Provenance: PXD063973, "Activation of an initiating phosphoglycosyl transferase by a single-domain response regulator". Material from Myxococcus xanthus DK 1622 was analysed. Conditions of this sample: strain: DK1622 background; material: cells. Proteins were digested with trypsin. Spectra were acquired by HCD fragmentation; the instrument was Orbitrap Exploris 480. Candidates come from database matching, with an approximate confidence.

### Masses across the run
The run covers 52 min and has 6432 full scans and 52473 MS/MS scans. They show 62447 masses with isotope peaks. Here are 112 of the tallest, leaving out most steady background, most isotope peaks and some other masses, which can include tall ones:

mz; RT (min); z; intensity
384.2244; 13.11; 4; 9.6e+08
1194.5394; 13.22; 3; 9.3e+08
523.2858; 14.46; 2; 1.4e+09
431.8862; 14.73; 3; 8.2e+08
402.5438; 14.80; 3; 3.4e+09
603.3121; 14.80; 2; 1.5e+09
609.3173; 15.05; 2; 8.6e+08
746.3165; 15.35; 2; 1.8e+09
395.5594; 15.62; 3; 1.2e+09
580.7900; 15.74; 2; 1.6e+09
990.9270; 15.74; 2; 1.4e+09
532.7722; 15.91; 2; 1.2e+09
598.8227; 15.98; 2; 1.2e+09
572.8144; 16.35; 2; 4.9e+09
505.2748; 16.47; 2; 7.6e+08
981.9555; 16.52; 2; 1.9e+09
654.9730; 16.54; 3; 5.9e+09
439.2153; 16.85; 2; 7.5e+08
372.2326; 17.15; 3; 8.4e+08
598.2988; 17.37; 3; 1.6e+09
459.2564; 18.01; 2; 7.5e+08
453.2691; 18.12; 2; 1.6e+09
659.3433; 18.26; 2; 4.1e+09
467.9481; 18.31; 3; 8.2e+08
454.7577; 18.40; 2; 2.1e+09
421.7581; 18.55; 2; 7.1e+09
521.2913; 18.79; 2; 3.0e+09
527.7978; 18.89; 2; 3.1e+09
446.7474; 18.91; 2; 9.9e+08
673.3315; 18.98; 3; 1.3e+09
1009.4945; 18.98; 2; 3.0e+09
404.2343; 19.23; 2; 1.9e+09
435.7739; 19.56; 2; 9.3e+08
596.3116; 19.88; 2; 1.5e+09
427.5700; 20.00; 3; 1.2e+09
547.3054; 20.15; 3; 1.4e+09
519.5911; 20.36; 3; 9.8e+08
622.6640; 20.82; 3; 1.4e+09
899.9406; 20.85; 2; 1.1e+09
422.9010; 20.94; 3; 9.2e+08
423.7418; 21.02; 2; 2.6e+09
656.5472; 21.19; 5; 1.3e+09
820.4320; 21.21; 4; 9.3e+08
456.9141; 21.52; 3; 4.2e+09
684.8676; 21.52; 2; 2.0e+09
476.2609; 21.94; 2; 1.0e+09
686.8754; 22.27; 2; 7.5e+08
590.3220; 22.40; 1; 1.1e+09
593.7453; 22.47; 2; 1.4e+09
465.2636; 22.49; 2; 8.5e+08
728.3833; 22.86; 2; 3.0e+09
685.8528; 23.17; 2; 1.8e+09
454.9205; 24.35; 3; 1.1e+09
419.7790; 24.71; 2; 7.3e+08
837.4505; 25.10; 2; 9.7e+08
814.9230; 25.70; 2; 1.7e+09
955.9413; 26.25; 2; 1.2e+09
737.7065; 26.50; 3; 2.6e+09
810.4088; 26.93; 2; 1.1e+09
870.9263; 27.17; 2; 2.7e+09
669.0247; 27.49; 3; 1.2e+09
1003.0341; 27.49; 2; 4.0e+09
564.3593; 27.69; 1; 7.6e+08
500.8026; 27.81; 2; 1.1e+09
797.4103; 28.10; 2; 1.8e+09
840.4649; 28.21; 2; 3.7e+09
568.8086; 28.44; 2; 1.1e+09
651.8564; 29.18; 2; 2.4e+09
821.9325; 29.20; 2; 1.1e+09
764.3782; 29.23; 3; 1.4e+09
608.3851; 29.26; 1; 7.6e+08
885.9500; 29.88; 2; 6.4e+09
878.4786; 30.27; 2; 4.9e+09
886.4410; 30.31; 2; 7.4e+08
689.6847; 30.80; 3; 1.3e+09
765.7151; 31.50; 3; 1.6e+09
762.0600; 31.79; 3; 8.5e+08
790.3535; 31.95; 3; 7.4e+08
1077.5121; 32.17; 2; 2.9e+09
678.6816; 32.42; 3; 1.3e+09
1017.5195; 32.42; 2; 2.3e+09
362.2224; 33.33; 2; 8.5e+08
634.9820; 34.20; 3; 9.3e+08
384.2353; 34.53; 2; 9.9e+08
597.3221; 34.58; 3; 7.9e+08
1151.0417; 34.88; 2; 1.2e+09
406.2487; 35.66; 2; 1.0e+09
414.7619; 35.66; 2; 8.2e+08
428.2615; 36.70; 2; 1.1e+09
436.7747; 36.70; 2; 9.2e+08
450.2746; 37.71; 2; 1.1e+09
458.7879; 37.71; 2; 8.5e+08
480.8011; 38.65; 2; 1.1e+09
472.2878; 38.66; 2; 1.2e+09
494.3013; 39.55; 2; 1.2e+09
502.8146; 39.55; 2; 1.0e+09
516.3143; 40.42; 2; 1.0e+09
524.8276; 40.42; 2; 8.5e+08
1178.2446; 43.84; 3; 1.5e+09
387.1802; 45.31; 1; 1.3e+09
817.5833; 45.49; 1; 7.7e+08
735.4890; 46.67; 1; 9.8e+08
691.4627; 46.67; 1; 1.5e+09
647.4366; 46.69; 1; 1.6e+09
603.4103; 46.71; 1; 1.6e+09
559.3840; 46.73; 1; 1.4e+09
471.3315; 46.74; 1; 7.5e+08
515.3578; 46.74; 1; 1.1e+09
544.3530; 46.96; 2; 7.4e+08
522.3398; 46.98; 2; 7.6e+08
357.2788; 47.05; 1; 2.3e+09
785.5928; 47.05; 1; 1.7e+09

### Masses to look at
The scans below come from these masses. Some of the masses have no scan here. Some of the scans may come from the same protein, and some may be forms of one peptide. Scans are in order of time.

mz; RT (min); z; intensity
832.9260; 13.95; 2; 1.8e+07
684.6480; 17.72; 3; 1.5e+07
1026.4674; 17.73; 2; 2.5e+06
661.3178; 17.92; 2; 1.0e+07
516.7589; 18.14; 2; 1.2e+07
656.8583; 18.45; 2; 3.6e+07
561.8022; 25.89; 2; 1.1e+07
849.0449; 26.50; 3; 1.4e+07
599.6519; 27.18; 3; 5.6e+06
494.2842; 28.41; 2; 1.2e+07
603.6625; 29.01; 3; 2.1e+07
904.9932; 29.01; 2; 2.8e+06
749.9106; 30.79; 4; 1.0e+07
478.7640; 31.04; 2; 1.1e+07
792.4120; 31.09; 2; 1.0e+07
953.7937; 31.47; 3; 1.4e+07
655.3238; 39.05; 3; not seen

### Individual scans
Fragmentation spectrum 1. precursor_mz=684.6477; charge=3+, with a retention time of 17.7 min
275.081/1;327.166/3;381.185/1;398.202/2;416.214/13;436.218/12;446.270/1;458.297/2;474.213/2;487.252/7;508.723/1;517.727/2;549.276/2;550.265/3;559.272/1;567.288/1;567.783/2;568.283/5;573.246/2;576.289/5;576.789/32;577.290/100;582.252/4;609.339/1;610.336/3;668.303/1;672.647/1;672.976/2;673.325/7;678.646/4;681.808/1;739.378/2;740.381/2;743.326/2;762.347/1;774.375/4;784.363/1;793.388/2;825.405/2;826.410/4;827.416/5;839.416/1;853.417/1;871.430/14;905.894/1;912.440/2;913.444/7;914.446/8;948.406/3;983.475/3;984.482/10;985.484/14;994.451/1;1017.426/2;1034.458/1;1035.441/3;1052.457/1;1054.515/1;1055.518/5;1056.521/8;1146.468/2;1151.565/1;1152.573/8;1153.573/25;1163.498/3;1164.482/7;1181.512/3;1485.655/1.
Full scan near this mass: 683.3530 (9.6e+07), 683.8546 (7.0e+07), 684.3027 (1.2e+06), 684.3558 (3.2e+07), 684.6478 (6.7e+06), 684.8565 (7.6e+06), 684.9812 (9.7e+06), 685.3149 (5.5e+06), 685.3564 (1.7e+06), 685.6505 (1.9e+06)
What it could be:
1. QLTSHPDADSEPTWAPDGK [0.90]
Protein: Peptidase, S9C (Acylaminoacyl-peptidase) subfamily (MXAN_6601, Q1CY03)
Annotated peaks: b7-H2O++ (381.185), y4-H2O+ (398.202), y4+ (416.214), y8++ (436.218), b9-H2O++ (474.213), y5+ (487.252), b10-H2O++ (517.727), b5-H2O+ (549.276), b5-NH3+ (550.265), b5+ (567.288), b11-H2O++ (582.252), int. PTWAPD (668.303), y6+ (673.325), parent-H2O+++ (678.646), y14++ (743.326), b7-NH3+ (762.347), y7+ (774.375), y8-H2O+ (853.417), y8+ (871.430), y17++ (905.894), b9-NH3+ (948.406), b10-H2O+ (1034.458), b10-NH3+ (1035.441), b10+ (1052.457), b11-H2O+ (1163.498), b11-NH3+ (1164.482), b11+ (1181.512), y14+ (1485.655)
Apparently also in the isolation window: TIPAASSEYTVAR [z=2] - y4+ (446.270), y5+ (609.339), y7+ (825.405), y8+ (912.440), y9+ (983.475), y10+ (1054.515), y11+ (1151.565)

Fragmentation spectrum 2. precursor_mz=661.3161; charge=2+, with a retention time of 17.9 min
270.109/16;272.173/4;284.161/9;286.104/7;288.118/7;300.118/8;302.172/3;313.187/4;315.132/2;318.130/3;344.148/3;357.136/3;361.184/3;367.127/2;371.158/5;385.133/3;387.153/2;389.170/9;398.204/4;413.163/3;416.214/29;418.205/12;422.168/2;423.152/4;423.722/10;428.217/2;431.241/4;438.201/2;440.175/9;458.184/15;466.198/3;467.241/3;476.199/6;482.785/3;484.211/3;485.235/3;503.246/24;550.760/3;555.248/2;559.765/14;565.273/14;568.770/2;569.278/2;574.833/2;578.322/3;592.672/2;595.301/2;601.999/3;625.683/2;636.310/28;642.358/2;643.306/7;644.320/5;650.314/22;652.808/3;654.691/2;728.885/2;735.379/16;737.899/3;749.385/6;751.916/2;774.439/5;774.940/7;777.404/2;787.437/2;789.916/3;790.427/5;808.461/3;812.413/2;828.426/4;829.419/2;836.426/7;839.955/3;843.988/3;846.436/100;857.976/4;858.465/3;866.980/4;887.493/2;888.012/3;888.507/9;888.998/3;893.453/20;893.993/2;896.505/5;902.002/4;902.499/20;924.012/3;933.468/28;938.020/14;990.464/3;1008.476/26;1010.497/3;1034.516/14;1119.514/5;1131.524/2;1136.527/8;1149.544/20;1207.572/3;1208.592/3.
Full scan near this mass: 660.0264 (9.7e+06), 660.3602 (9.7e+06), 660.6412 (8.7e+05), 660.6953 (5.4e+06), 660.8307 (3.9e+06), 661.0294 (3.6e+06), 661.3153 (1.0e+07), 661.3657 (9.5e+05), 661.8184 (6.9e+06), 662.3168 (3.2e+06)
What it could be:
1. ATDTSPVFSPDGK [0.99]
Protein: Peptidase, S9C (Acylaminoacyl-peptidase) subfamily (MXAN_6601, Q1CY03)
Annotated peaks: b3-H2O+ (270.109), int. SPV (284.161), b3+ (288.118), int. SPD (300.118), int. TDT (318.130), b4-H2O+ (371.158), b4+ (389.170), y4-H2O+ (398.204), y4+ (416.214), y8++ (423.722), b5-H2O+ (458.184), y9++ (467.241), b5+ (476.199), y5-H2O+ (485.235), y5+ (503.246), int. PVFSPD (643.306), y6+ (650.314), parent-NH3++ (652.808), y7+ (749.385), y8-H2O+ (828.426), y8+ (846.436), y9+ (933.468), y10+ (1034.516), y11-H2O+ (1131.524), y11+ (1149.544)

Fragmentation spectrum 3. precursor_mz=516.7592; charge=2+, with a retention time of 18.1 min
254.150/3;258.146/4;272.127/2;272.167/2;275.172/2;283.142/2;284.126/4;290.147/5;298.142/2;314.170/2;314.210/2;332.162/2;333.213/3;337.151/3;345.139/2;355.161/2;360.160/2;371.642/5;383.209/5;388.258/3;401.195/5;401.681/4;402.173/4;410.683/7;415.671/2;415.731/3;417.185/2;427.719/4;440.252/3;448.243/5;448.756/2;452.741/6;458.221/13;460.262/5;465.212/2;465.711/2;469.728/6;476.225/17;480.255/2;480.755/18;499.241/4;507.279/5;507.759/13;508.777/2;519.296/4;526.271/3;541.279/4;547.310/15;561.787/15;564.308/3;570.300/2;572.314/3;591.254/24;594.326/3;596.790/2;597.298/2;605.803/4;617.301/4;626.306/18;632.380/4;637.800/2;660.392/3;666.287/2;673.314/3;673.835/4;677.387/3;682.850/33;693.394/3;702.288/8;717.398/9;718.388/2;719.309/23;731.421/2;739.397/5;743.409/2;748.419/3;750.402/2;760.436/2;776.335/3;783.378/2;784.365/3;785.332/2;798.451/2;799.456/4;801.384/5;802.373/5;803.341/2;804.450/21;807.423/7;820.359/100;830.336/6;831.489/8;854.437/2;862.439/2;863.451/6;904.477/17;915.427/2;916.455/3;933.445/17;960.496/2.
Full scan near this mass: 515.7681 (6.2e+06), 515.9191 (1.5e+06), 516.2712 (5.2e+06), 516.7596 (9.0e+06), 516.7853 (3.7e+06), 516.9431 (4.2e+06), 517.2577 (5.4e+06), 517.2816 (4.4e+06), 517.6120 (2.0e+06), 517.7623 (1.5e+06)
What it could be:
1. VLTQDWDR [0.99]
Protein: Peptidase, S9C (Acylaminoacyl-peptidase) subfamily (MXAN_6601, Q1CY03)
Annotated peaks: y2+ (290.147), b3+ (314.210), int. TQD (345.139), y5++ (360.160), y6-H2O++ (401.681), y6-NH3++ (402.173), y6++ (410.683), y3-H2O+ (458.221), y3+ (476.225), parent-H2O++ (507.759), y4+ (591.254), y5-NH3+ (702.288), y5+ (719.309), y6-NH3+ (803.341), y6+ (820.359), y7-H2O+ (915.427), y7+ (933.445)
Apparently also in the isolation window: AEAQLMLQK [z=2] - b3+ (272.127), y2+ (275.172), y3+ (388.258), y4+ (519.296), y5+ (632.380), y6+ (760.436)

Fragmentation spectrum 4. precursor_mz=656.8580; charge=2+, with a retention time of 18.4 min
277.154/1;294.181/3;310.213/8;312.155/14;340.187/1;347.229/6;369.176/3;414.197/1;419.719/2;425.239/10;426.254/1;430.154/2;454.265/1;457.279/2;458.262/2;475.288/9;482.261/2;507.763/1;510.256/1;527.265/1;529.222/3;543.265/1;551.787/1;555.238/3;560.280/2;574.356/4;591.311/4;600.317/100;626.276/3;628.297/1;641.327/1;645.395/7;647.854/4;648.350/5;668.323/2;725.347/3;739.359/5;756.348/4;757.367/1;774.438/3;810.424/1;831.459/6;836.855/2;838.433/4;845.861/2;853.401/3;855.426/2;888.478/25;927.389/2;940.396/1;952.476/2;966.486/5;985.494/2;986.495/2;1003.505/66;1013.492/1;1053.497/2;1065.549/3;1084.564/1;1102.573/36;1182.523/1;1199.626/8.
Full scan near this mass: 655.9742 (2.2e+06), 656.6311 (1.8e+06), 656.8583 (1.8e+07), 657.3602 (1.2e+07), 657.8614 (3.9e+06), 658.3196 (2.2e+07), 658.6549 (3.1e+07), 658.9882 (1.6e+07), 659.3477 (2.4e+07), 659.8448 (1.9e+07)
What it could be:
1. LPVDGGEAVQVTK [0.99]
Protein: Peptidase, S9C (Acylaminoacyl-peptidase) subfamily (MXAN_6601, Q1CY03)
Annotated peaks: b3+ (310.213), int. PVD (312.155), y3+ (347.229), int. PVDG (369.176), b4+ (425.239), a5+ (454.265), y4-H2O+ (457.279), y4-NH3+ (458.262), y4+ (475.288), b5+ (482.261), y11++ (551.787), int. PVDGGE (555.238), y5+ (574.356), y12-H2O++ (591.311), y12++ (600.317), y6+ (645.395), parent-H2O++ (647.854), parent-NH3++ (648.350), b7+ (668.323), b8+ (739.359), y7+ (774.438), y8+ (831.459), b9+ (838.433), y9+ (888.478), b10+ (966.486), y10-H2O+ (985.494), y10-H2O+ M+1 (986.495), y10+ (1003.505), b11+ (1065.549), y11-H2O+ (1084.564), y11+ (1102.573), y12+ (1199.626)

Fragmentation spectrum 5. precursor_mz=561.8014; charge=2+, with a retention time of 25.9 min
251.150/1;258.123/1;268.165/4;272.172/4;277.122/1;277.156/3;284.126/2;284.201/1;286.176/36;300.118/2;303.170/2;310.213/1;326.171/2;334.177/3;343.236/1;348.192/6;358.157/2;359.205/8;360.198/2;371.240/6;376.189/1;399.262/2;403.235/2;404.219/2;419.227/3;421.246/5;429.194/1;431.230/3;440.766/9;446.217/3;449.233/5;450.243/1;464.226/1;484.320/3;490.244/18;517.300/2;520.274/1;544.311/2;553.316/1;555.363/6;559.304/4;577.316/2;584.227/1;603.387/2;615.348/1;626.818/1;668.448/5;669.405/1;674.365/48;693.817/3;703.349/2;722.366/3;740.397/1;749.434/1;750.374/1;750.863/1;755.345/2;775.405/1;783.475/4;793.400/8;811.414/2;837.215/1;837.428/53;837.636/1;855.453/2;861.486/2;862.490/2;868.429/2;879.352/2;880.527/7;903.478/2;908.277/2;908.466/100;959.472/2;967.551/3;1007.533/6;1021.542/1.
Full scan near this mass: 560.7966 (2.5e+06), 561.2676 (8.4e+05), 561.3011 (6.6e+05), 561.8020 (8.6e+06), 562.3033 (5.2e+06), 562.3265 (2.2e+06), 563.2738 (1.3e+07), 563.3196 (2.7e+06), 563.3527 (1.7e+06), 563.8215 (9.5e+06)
What it could be:
1. TLAYLAMSRP [0.99]
Protein: Peptidase, S9C (Acylaminoacyl-peptidase) subfamily (MXAN_6601, Q1CY03)
Annotated peaks: b3-H2O+ (268.165), y2+ (272.172), int. YL (277.156), b3+ (286.176), int. LAY (348.192), y3+ (359.205), int. AYLA (419.227), b4-H2O+ (431.230), int. AMSR (446.217), y4+ (490.244), b5-H2O+ (544.311), b6-H2O+ (615.348), y6+ (674.365), y7+ (837.428), y8+ (908.466), b9+ (1007.533), y9+ (1021.542)

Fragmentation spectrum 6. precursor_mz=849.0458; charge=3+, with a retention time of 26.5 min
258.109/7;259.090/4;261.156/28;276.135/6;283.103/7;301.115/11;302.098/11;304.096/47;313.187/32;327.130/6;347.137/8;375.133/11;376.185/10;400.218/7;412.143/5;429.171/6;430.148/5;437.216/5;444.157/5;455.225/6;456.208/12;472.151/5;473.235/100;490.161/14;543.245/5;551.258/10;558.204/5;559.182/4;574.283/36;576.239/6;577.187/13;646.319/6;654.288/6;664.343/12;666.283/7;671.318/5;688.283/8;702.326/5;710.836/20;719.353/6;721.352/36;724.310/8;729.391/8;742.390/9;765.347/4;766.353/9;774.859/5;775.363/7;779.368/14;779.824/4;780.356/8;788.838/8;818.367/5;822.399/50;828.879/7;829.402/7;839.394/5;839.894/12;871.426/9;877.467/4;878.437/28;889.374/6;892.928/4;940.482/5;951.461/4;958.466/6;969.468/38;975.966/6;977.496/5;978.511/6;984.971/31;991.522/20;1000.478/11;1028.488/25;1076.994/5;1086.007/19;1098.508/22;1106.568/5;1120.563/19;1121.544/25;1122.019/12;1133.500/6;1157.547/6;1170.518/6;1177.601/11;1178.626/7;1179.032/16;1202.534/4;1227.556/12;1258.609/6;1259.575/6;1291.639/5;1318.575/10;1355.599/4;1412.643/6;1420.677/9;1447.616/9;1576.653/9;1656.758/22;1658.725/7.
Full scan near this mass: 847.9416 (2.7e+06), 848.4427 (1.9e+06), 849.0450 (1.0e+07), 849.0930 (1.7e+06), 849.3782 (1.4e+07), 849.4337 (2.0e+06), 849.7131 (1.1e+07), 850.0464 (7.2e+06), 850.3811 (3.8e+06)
What it could be:
1. GMDADSPSKPFGGAEEFTFTPDNK [0.99]
Protein: Peptidase, S9C (Acylaminoacyl-peptidase) subfamily (MXAN_6601, Q1CY03)
Annotated peaks: int. GAE (258.109), y2+ (261.156), int. DAD (302.098), b3+ (304.096), int. PSK (313.187), int. PDN (327.130), a4+ (347.137), b4+ (375.133), y3+ (376.185), int. SPSK (400.218), y4-H2O+ (455.225), y4-NH3+ (456.208), b5-H2O+ (472.151), y4+ (473.235), b5+ (490.161), b6-H2O+ (559.182), y5+ (574.283), b6+ (577.187), y6+ (721.352), b15++ (724.310), b16-H2O++ (779.824), y14++ (780.356), b16++ (788.838), y7+ (822.399), y15++ (828.879), b9+ (889.374), y16++ (892.928), y8-H2O+ (951.461), y8+ (969.468), y18-H2O++ (975.966), y18++ (984.971), y19++ (1028.488), y20-H2O++ (1076.994), y20++ (1086.007), y9+ (1098.508), b11+ (1133.500), y22-NH3++ (1170.518), y22++ (1179.032), y10+ (1227.556), b14+ (1318.575), y13+ (1412.643), b15+ (1447.616), b16+ (1576.653), y15+ (1656.758)

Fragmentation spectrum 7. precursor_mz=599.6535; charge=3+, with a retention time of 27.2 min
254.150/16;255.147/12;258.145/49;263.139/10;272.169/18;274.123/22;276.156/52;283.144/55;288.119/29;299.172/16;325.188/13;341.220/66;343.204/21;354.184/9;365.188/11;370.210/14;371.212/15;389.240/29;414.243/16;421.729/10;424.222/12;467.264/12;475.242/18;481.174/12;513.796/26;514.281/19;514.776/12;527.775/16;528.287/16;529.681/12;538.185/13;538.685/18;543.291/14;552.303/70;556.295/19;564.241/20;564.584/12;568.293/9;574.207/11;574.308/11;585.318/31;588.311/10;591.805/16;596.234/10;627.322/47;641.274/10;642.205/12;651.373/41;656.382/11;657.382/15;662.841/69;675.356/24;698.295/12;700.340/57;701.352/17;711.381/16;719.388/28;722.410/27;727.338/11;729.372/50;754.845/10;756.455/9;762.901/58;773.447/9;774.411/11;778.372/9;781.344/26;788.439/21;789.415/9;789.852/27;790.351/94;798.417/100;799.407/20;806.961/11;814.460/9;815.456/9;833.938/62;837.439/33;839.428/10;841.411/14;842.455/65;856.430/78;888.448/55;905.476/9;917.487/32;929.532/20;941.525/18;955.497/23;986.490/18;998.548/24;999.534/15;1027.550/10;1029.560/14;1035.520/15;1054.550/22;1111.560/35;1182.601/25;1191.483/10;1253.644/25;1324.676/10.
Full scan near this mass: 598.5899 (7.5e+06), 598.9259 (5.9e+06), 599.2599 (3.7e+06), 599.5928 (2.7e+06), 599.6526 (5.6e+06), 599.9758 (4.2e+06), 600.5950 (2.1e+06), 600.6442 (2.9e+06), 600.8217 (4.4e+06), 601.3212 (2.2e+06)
What it could be:
1. GRTDLWLVGVDGNAAPR [0.99]
Protein: Peptidase, S9C (Acylaminoacyl-peptidase) subfamily (MXAN_6601, Q1CY03)
Annotated peaks: y2-NH3+ (255.147), b5-H2O++ (263.139), y2+ (272.169), y3+ (343.204), b6++ (365.188), y4+ (414.243), b7++ (421.729), y5+ (528.287), b5+ (543.291), y6-NH3+ (568.293), y6+ (585.318), y7+ (700.340), b6+ (729.372), y8+ (799.407), a7+ (814.460), b7+ (842.455), y9+ (856.430), b8+ (941.525), y10+ (955.497), b9+ (998.548)

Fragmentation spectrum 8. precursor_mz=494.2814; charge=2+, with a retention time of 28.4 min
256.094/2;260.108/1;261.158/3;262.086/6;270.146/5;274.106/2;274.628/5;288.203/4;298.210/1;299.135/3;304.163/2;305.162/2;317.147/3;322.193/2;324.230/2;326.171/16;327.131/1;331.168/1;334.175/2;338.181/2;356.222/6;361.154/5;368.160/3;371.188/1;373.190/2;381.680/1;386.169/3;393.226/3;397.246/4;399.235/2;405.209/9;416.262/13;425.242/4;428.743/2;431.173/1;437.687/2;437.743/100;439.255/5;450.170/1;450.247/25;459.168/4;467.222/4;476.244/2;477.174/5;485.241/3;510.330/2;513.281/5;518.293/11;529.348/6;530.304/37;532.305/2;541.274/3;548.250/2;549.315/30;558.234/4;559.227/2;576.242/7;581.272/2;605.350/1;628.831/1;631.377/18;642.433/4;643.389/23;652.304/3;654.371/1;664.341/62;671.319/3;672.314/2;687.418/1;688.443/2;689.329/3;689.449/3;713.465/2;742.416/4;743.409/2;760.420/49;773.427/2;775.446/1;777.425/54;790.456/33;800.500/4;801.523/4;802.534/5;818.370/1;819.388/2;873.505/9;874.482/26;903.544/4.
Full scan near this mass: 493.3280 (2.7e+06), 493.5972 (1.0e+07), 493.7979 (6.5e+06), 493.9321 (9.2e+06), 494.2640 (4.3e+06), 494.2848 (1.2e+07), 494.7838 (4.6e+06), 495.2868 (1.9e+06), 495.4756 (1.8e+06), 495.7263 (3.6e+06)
What it could be:
1. LPLDVGAFR [0.90]
Protein: Peptidase, S9C (Acylaminoacyl-peptidase) subfamily (MXAN_6601, Q1CY03)
Annotated peaks: y2-NH3+ (305.162), y2+ (322.193), b3+ (324.230), int. PLD (326.171), y3+ (393.226), int. PLDV (425.242), y8-H2O++ (428.743), y8++ (437.743), b4+ (439.255), y4+ (450.247), y5+ (549.315), y6+ (664.341), y7+ (777.425), y8+ (874.482)
Apparently also in the isolation window: SQTC(cam)VIFINQIR [z=3] - y2+ (288.203), b3+ (317.147), y3+ (416.262), b4+ (477.174), y4+ (530.304), b5+ (576.242), y5+ (643.389), b6+ (689.329), y6+ (790.456), y7+ (903.544)

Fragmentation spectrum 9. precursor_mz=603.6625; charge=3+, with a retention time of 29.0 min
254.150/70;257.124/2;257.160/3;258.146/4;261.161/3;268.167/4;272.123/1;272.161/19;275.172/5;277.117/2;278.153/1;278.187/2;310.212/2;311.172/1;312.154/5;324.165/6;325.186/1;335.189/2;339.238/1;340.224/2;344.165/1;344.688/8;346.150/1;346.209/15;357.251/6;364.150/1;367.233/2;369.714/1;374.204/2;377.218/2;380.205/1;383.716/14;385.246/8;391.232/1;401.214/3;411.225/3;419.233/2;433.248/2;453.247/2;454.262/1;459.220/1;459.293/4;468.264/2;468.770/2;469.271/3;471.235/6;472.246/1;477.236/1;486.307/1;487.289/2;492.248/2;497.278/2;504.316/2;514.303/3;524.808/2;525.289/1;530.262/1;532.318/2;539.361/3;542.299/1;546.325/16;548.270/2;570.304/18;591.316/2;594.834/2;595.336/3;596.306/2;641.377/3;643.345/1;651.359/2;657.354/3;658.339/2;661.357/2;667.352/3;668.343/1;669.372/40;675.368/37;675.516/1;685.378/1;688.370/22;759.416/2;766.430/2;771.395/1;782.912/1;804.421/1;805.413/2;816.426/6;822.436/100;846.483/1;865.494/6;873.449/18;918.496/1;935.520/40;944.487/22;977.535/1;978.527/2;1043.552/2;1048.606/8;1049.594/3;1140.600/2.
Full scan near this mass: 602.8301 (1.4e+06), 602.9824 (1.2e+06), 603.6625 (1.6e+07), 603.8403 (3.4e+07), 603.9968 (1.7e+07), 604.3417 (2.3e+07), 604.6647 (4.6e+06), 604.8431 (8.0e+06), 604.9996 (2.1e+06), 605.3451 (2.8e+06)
What it could be:
1. SHVFVVPVAGGAPVDVMK [0.99]
Protein: Peptidase, S9C (Acylaminoacyl-peptidase) subfamily (MXAN_6601, Q1CY03)
Annotated peaks: int. AGGA (257.124), int. PVA (268.167), y2+ (278.153), int. PVD (312.154), b3+ (324.165), int. PVAG (325.186), b6++ (335.189), y6++ (344.688), int. VPVA (367.233), y3+ (377.218), y7++ (380.205), b7++ (383.716), int. PVDV (411.225), b8++ (433.248), int. PVAGGA (453.247), b9++ (468.770), b9++ M+1 (469.271), b4+ (471.235), y4+ (492.248), b10++ (497.278), b5+ (570.304), y5+ (591.316), a6+ (641.377), b6-H2O+ (651.359), y14-NH3++ (661.357), b6+ (669.372), y6+ (688.370), b7+ (766.430), y8+ (816.426), b8+ (865.494), y9+ (873.449), y10+ (944.487), y11+ (1043.552), y12+ (1140.600)
Apparently also in the isolation window: GTLLFESIAQK [z=2] - b3+ (272.161), y2+ (275.172), y3+ (346.209), b4+ (385.246), y4+ (459.293), y5+ (546.325), y6+ (675.368), y7+ (822.436), y8+ (935.520), y9+ (1048.606)

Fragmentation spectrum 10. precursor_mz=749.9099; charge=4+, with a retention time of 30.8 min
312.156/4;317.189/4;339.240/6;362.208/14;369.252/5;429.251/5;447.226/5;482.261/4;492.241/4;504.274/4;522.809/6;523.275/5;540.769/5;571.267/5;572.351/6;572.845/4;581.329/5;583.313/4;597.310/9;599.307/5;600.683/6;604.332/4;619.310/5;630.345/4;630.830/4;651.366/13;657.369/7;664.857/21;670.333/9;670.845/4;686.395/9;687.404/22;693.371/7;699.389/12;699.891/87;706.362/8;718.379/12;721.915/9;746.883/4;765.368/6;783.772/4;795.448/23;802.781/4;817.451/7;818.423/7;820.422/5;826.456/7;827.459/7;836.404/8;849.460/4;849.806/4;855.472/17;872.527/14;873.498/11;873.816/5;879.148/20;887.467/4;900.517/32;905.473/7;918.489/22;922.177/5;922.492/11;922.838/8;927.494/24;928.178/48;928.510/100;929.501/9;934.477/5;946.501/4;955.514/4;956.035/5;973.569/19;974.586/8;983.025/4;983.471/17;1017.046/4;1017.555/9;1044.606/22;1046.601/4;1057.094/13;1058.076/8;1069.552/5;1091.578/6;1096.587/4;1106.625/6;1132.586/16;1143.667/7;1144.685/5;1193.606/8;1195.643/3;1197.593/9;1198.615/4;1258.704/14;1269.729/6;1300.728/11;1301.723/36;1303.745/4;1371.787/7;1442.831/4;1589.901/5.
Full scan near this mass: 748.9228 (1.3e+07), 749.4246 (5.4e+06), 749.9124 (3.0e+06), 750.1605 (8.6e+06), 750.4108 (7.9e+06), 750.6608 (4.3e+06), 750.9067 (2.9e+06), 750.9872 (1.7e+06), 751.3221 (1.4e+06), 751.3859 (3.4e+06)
What it could be:
1. TLFASAGHVGQQPIFALDVATGKPTQLTK [0.99]
Protein: Peptidase, S9C (Acylaminoacyl-peptidase) subfamily (MXAN_6601, Q1CY03)
Annotated peaks: b3+ (362.208), int. PIFA (429.251), int. FALD (447.226), y10++ (522.809), y11++ (572.351), b12++ (599.307), y17+++ (600.683), y13++ (686.395), y6+ (687.404), y14++ (721.915), y22+++ (783.772), y15++ (795.448), y23+++ (802.781), y24+++ (826.456), y25+++ (855.472), y8+ (872.527), y26+++ (879.148), y17++ (900.517), b18-H2O++ (918.489), b18++ (927.494), y27+++ (928.178), y27+++ M+1 (928.510), y18-NH3++ (956.035), y9+ (973.569), y10+ (1044.606), y20++ (1057.094), b11+ (1069.552), b22++ (1091.578), y21++ (1106.625), y11+ (1143.667), b24-NH3++ (1195.643), b12+ (1197.593), y12+ (1258.704), y13+ (1371.787), y14+ (1442.831), y15+ (1589.901)

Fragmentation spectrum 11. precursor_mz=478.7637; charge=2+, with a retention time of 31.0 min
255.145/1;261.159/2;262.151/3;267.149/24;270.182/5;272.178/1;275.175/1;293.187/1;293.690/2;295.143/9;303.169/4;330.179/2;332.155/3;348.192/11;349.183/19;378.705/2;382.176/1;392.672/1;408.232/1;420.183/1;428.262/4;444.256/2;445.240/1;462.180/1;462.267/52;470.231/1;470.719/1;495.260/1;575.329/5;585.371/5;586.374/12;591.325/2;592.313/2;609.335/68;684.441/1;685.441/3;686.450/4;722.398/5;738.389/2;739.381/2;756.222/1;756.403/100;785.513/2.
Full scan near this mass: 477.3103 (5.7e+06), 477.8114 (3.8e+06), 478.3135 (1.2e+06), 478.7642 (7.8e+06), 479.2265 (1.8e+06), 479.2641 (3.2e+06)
What it could be:
1. SLFFLSSR [0.99]
Protein: Peptidase, S9C (Acylaminoacyl-peptidase) subfamily (MXAN_6601, Q1CY03)
Annotated peaks: int. LF (261.159), y2+ (262.151), int. FF-CO (267.149), int. FF (295.143), b3-H2O+ (330.179), y3-NH3+ (332.155), b3+ (348.192), y3+ (349.183), y6++ (378.705), y4-H2O+ (444.256), y4-NH3+ (445.240), y4+ (462.267), b4+ (495.260), y5-H2O+ (591.325), y5-NH3+ (592.313), y5+ (609.335), y6-H2O+ (738.389), y6-NH3+ (739.381), y6+ (756.403)

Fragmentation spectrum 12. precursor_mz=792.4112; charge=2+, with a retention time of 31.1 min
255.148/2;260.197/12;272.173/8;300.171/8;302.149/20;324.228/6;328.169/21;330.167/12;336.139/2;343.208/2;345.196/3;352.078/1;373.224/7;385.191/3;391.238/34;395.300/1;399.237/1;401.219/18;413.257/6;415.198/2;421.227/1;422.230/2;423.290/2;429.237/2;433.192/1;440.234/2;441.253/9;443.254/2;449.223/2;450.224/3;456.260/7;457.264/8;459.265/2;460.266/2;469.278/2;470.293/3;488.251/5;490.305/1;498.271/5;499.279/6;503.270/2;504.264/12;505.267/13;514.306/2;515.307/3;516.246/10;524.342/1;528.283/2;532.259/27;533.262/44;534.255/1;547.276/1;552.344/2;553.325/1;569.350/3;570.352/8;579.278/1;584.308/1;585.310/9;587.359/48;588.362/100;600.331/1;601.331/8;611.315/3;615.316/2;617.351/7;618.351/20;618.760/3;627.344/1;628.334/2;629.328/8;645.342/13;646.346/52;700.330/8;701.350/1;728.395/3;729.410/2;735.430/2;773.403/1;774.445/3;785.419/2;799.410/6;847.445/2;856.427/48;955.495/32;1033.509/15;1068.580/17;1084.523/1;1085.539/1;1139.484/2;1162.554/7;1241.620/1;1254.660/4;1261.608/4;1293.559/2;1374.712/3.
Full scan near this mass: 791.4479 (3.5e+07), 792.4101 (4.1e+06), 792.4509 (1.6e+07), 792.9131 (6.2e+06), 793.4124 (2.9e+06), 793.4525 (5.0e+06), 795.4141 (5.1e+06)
Against scan 7, this peptide measures about 213.13 Da lighter. Shared peaks include scan 7's y2+, y3+, y5+, y6+, y7+, y8+, y9+ and y10+. Moved by the same mass: that scan's b5+ to 330.167 (b3+ here), b6+ to 516.246 (b4+ here), b7+ to 629.328 (b5+ here), b8+ to 728.395 (b6+ here), b9+ to 785.419 (b7+ here).
What it could be:
1. TDLWLVGVDGNAAPR [0.99]
Protein: Peptidase, S9C (Acylaminoacyl-peptidase) subfamily (MXAN_6601, Q1CY03)
Annotated peaks: y2-NH3+ (255.148), y2+ (272.173), b3+ (330.167), y3+ (343.208), int. WLV (399.237), int. LWL (413.257), int. DLW (415.198), int. WLVG (456.260), a4+ (488.251), b4+ (516.246), y5+ (528.283), y6+ (585.310), a5+ (601.331), b5-H2O+ (611.315), b5+ (629.328), y7+ (700.330), b6+ (728.395), b7+ (785.419), y8+ (799.410), y9+ (856.427), y10+ (955.495), y11+ (1068.580), b12+ (1241.620), y12+ (1254.660)

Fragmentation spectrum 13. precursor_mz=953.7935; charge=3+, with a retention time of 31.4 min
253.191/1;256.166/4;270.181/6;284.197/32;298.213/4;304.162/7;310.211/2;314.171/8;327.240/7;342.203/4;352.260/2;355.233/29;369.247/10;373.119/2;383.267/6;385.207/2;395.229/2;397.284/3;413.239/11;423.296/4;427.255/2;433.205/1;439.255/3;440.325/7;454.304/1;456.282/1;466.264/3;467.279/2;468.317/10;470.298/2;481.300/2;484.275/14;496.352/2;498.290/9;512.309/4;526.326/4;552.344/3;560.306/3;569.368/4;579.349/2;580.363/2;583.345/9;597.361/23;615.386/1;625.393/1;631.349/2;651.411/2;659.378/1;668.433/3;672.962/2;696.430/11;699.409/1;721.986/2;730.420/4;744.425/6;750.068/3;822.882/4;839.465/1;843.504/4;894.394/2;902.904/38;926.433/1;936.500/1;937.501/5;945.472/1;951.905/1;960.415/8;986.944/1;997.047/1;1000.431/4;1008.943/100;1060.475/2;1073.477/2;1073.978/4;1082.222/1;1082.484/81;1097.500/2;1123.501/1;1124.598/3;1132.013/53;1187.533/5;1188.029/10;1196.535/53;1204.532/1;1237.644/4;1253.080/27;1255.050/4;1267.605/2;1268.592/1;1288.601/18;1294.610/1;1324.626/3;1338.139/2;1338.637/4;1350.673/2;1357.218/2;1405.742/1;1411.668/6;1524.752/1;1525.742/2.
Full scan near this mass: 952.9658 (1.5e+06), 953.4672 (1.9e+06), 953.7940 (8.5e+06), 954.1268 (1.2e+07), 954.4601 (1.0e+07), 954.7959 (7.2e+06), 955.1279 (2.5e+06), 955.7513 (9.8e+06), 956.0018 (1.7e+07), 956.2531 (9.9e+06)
What it could be:
1. LAVALEVFPDC(cam)PTLEC(cam)TPQREEER [0.99]
Protein: Peptidase, S9C (Acylaminoacyl-peptidase) subfamily (MXAN_6601, Q1CY03)
Annotated peaks: b3+ (284.197), y2+ (304.162), int. ALE (314.171), a4+ (327.240), int. LEV (342.203), b4+ (355.233), int. PDC(cam) (373.119), int. VALE (413.239), y3+ (433.205), a5+ (440.325), b5+ (468.317), a6+ (569.368), b6-H2O+ (579.349), b6+ (597.361), a7+ (668.433), b7+ (696.430), y13++ (822.882), b8+ (843.504), y14-NH3++ (894.394), y14++ (902.904), y7-NH3+ (926.433), y15-NH3++ (951.905), y15++ (960.415), y16-NH3++ (1000.431), y16++ (1008.943), y17-H2O++ (1073.477), y17-H2O++ M+1 (1073.978), y17++ (1082.484), y18-NH3++ (1123.501), y18++ (1132.013), y19-NH3++ (1188.029), y19++ (1196.535), y9+ (1204.532), y20++ (1253.080), y21++ (1288.601), y22++ (1338.139), y22++ M+1 (1338.637)

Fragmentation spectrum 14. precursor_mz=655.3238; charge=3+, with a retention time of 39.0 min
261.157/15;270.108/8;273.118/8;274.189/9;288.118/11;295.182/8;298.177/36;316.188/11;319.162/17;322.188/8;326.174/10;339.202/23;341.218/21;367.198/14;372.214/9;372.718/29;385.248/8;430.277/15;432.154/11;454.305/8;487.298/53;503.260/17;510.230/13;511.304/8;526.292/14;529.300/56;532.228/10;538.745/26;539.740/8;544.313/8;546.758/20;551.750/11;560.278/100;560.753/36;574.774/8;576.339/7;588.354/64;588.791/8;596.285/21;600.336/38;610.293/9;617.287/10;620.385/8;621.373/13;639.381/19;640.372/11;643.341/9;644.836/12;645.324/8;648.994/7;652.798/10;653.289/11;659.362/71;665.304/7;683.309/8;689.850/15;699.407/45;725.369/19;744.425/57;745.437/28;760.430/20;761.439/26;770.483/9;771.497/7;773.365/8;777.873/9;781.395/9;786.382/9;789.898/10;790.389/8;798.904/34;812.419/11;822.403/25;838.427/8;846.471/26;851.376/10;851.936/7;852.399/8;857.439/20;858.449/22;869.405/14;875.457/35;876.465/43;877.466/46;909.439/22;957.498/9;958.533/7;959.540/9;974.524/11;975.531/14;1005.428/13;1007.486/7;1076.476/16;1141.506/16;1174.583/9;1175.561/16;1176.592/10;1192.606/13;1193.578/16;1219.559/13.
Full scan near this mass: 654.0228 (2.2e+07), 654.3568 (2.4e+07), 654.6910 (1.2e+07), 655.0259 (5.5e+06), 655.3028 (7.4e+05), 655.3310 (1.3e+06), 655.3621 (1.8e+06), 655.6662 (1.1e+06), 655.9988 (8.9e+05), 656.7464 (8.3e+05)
What it could be:
1. SEAWSTDLDLFVAPIDGK [0.90]
Protein: Peptidase, S9C (Acylaminoacyl-peptidase) subfamily (MXAN_6601, Q1CY03)
Annotated peaks: b3-H2O+ (270.108), b3+ (288.118), y3+ (319.162), y5+ (529.300), y6+ (600.336), y12-NH3++ (643.341), y7+ (699.407), y8+ (846.471), y9+ (959.540), b9+ (1005.428)
Apparently also in the isolation window: TTLLNLIGC(cam)VDTATGGVVR [z=3] - y2+ (274.189), b3+ (316.188), y4+ (430.277), y5+ (487.298), y8+ (760.430), y9+ (875.457), y10+ (974.524)

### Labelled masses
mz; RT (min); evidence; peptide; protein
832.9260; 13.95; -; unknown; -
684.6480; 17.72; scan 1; QLTSHPDADSEPTWAPDGK; Peptidase, S9C (Acylaminoacyl-peptidase) subfamily (Q1CY03)
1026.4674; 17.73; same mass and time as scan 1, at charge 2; QLTSHPDADSEPTWAPDGK; Peptidase, S9C (Acylaminoacyl-peptidase) subfamily (Q1CY03)
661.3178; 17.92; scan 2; ATDTSPVFSPDGK; Peptidase, S9C (Acylaminoacyl-peptidase) subfamily (Q1CY03)
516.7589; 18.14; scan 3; VLTQDWDR; Peptidase, S9C (Acylaminoacyl-peptidase) subfamily (Q1CY03)
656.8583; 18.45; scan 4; LPVDGGEAVQVTK; Peptidase, S9C (Acylaminoacyl-peptidase) subfamily (Q1CY03)
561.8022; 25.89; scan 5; TLAYLAMSRP; Peptidase, S9C (Acylaminoacyl-peptidase) subfamily (Q1CY03)
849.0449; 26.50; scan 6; GMDADSPSKPFGGAEEFTFTPDNK; Peptidase, S9C (Acylaminoacyl-peptidase) subfamily (Q1CY03)
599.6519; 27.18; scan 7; GRTDLWLVGVDGNAAPR; Peptidase, S9C (Acylaminoacyl-peptidase) subfamily (Q1CY03)
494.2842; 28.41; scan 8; LPLDVGAFR; Peptidase, S9C (Acylaminoacyl-peptidase) subfamily (Q1CY03)
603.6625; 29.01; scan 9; SHVFVVPVAGGAPVDVMK; Peptidase, S9C (Acylaminoacyl-peptidase) subfamily (Q1CY03)
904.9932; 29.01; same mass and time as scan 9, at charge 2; SHVFVVPVAGGAPVDVMK; Peptidase, S9C (Acylaminoacyl-peptidase) subfamily (Q1CY03)
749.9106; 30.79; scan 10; TLFASAGHVGQQPIFALDVATGKPTQLTK; Peptidase, S9C (Acylaminoacyl-peptidase) subfamily (Q1CY03)
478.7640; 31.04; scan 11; SLFFLSSR; Peptidase, S9C (Acylaminoacyl-peptidase) subfamily (Q1CY03)
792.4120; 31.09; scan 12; TDLWLVGVDGNAAPR; Peptidase, S9C (Acylaminoacyl-peptidase) subfamily (Q1CY03)
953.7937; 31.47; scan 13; LAVALEVFPDC(cam)PTLEC(cam)TPQREEER; Peptidase, S9C (Acylaminoacyl-peptidase) subfamily (Q1CY03)
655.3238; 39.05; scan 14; SEAWSTDLDLFVAPIDGK; Peptidase, S9C (Acylaminoacyl-peptidase) subfamily (Q1CY03)

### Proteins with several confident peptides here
- Scans 1, 2, 3, 4, 5, 6, 7, 8, 9, 10, 11, 12, 13 and 14: 14 peptides of Peptidase, S9C (Acylaminoacyl-peptidase) subfamily (MXAN_6601, Q1CY03). These scans cover residues 112-155, 164-185, 193-216, 243-284, 296-313, 325-347, 368-375 and 388-416 of its 730 residues.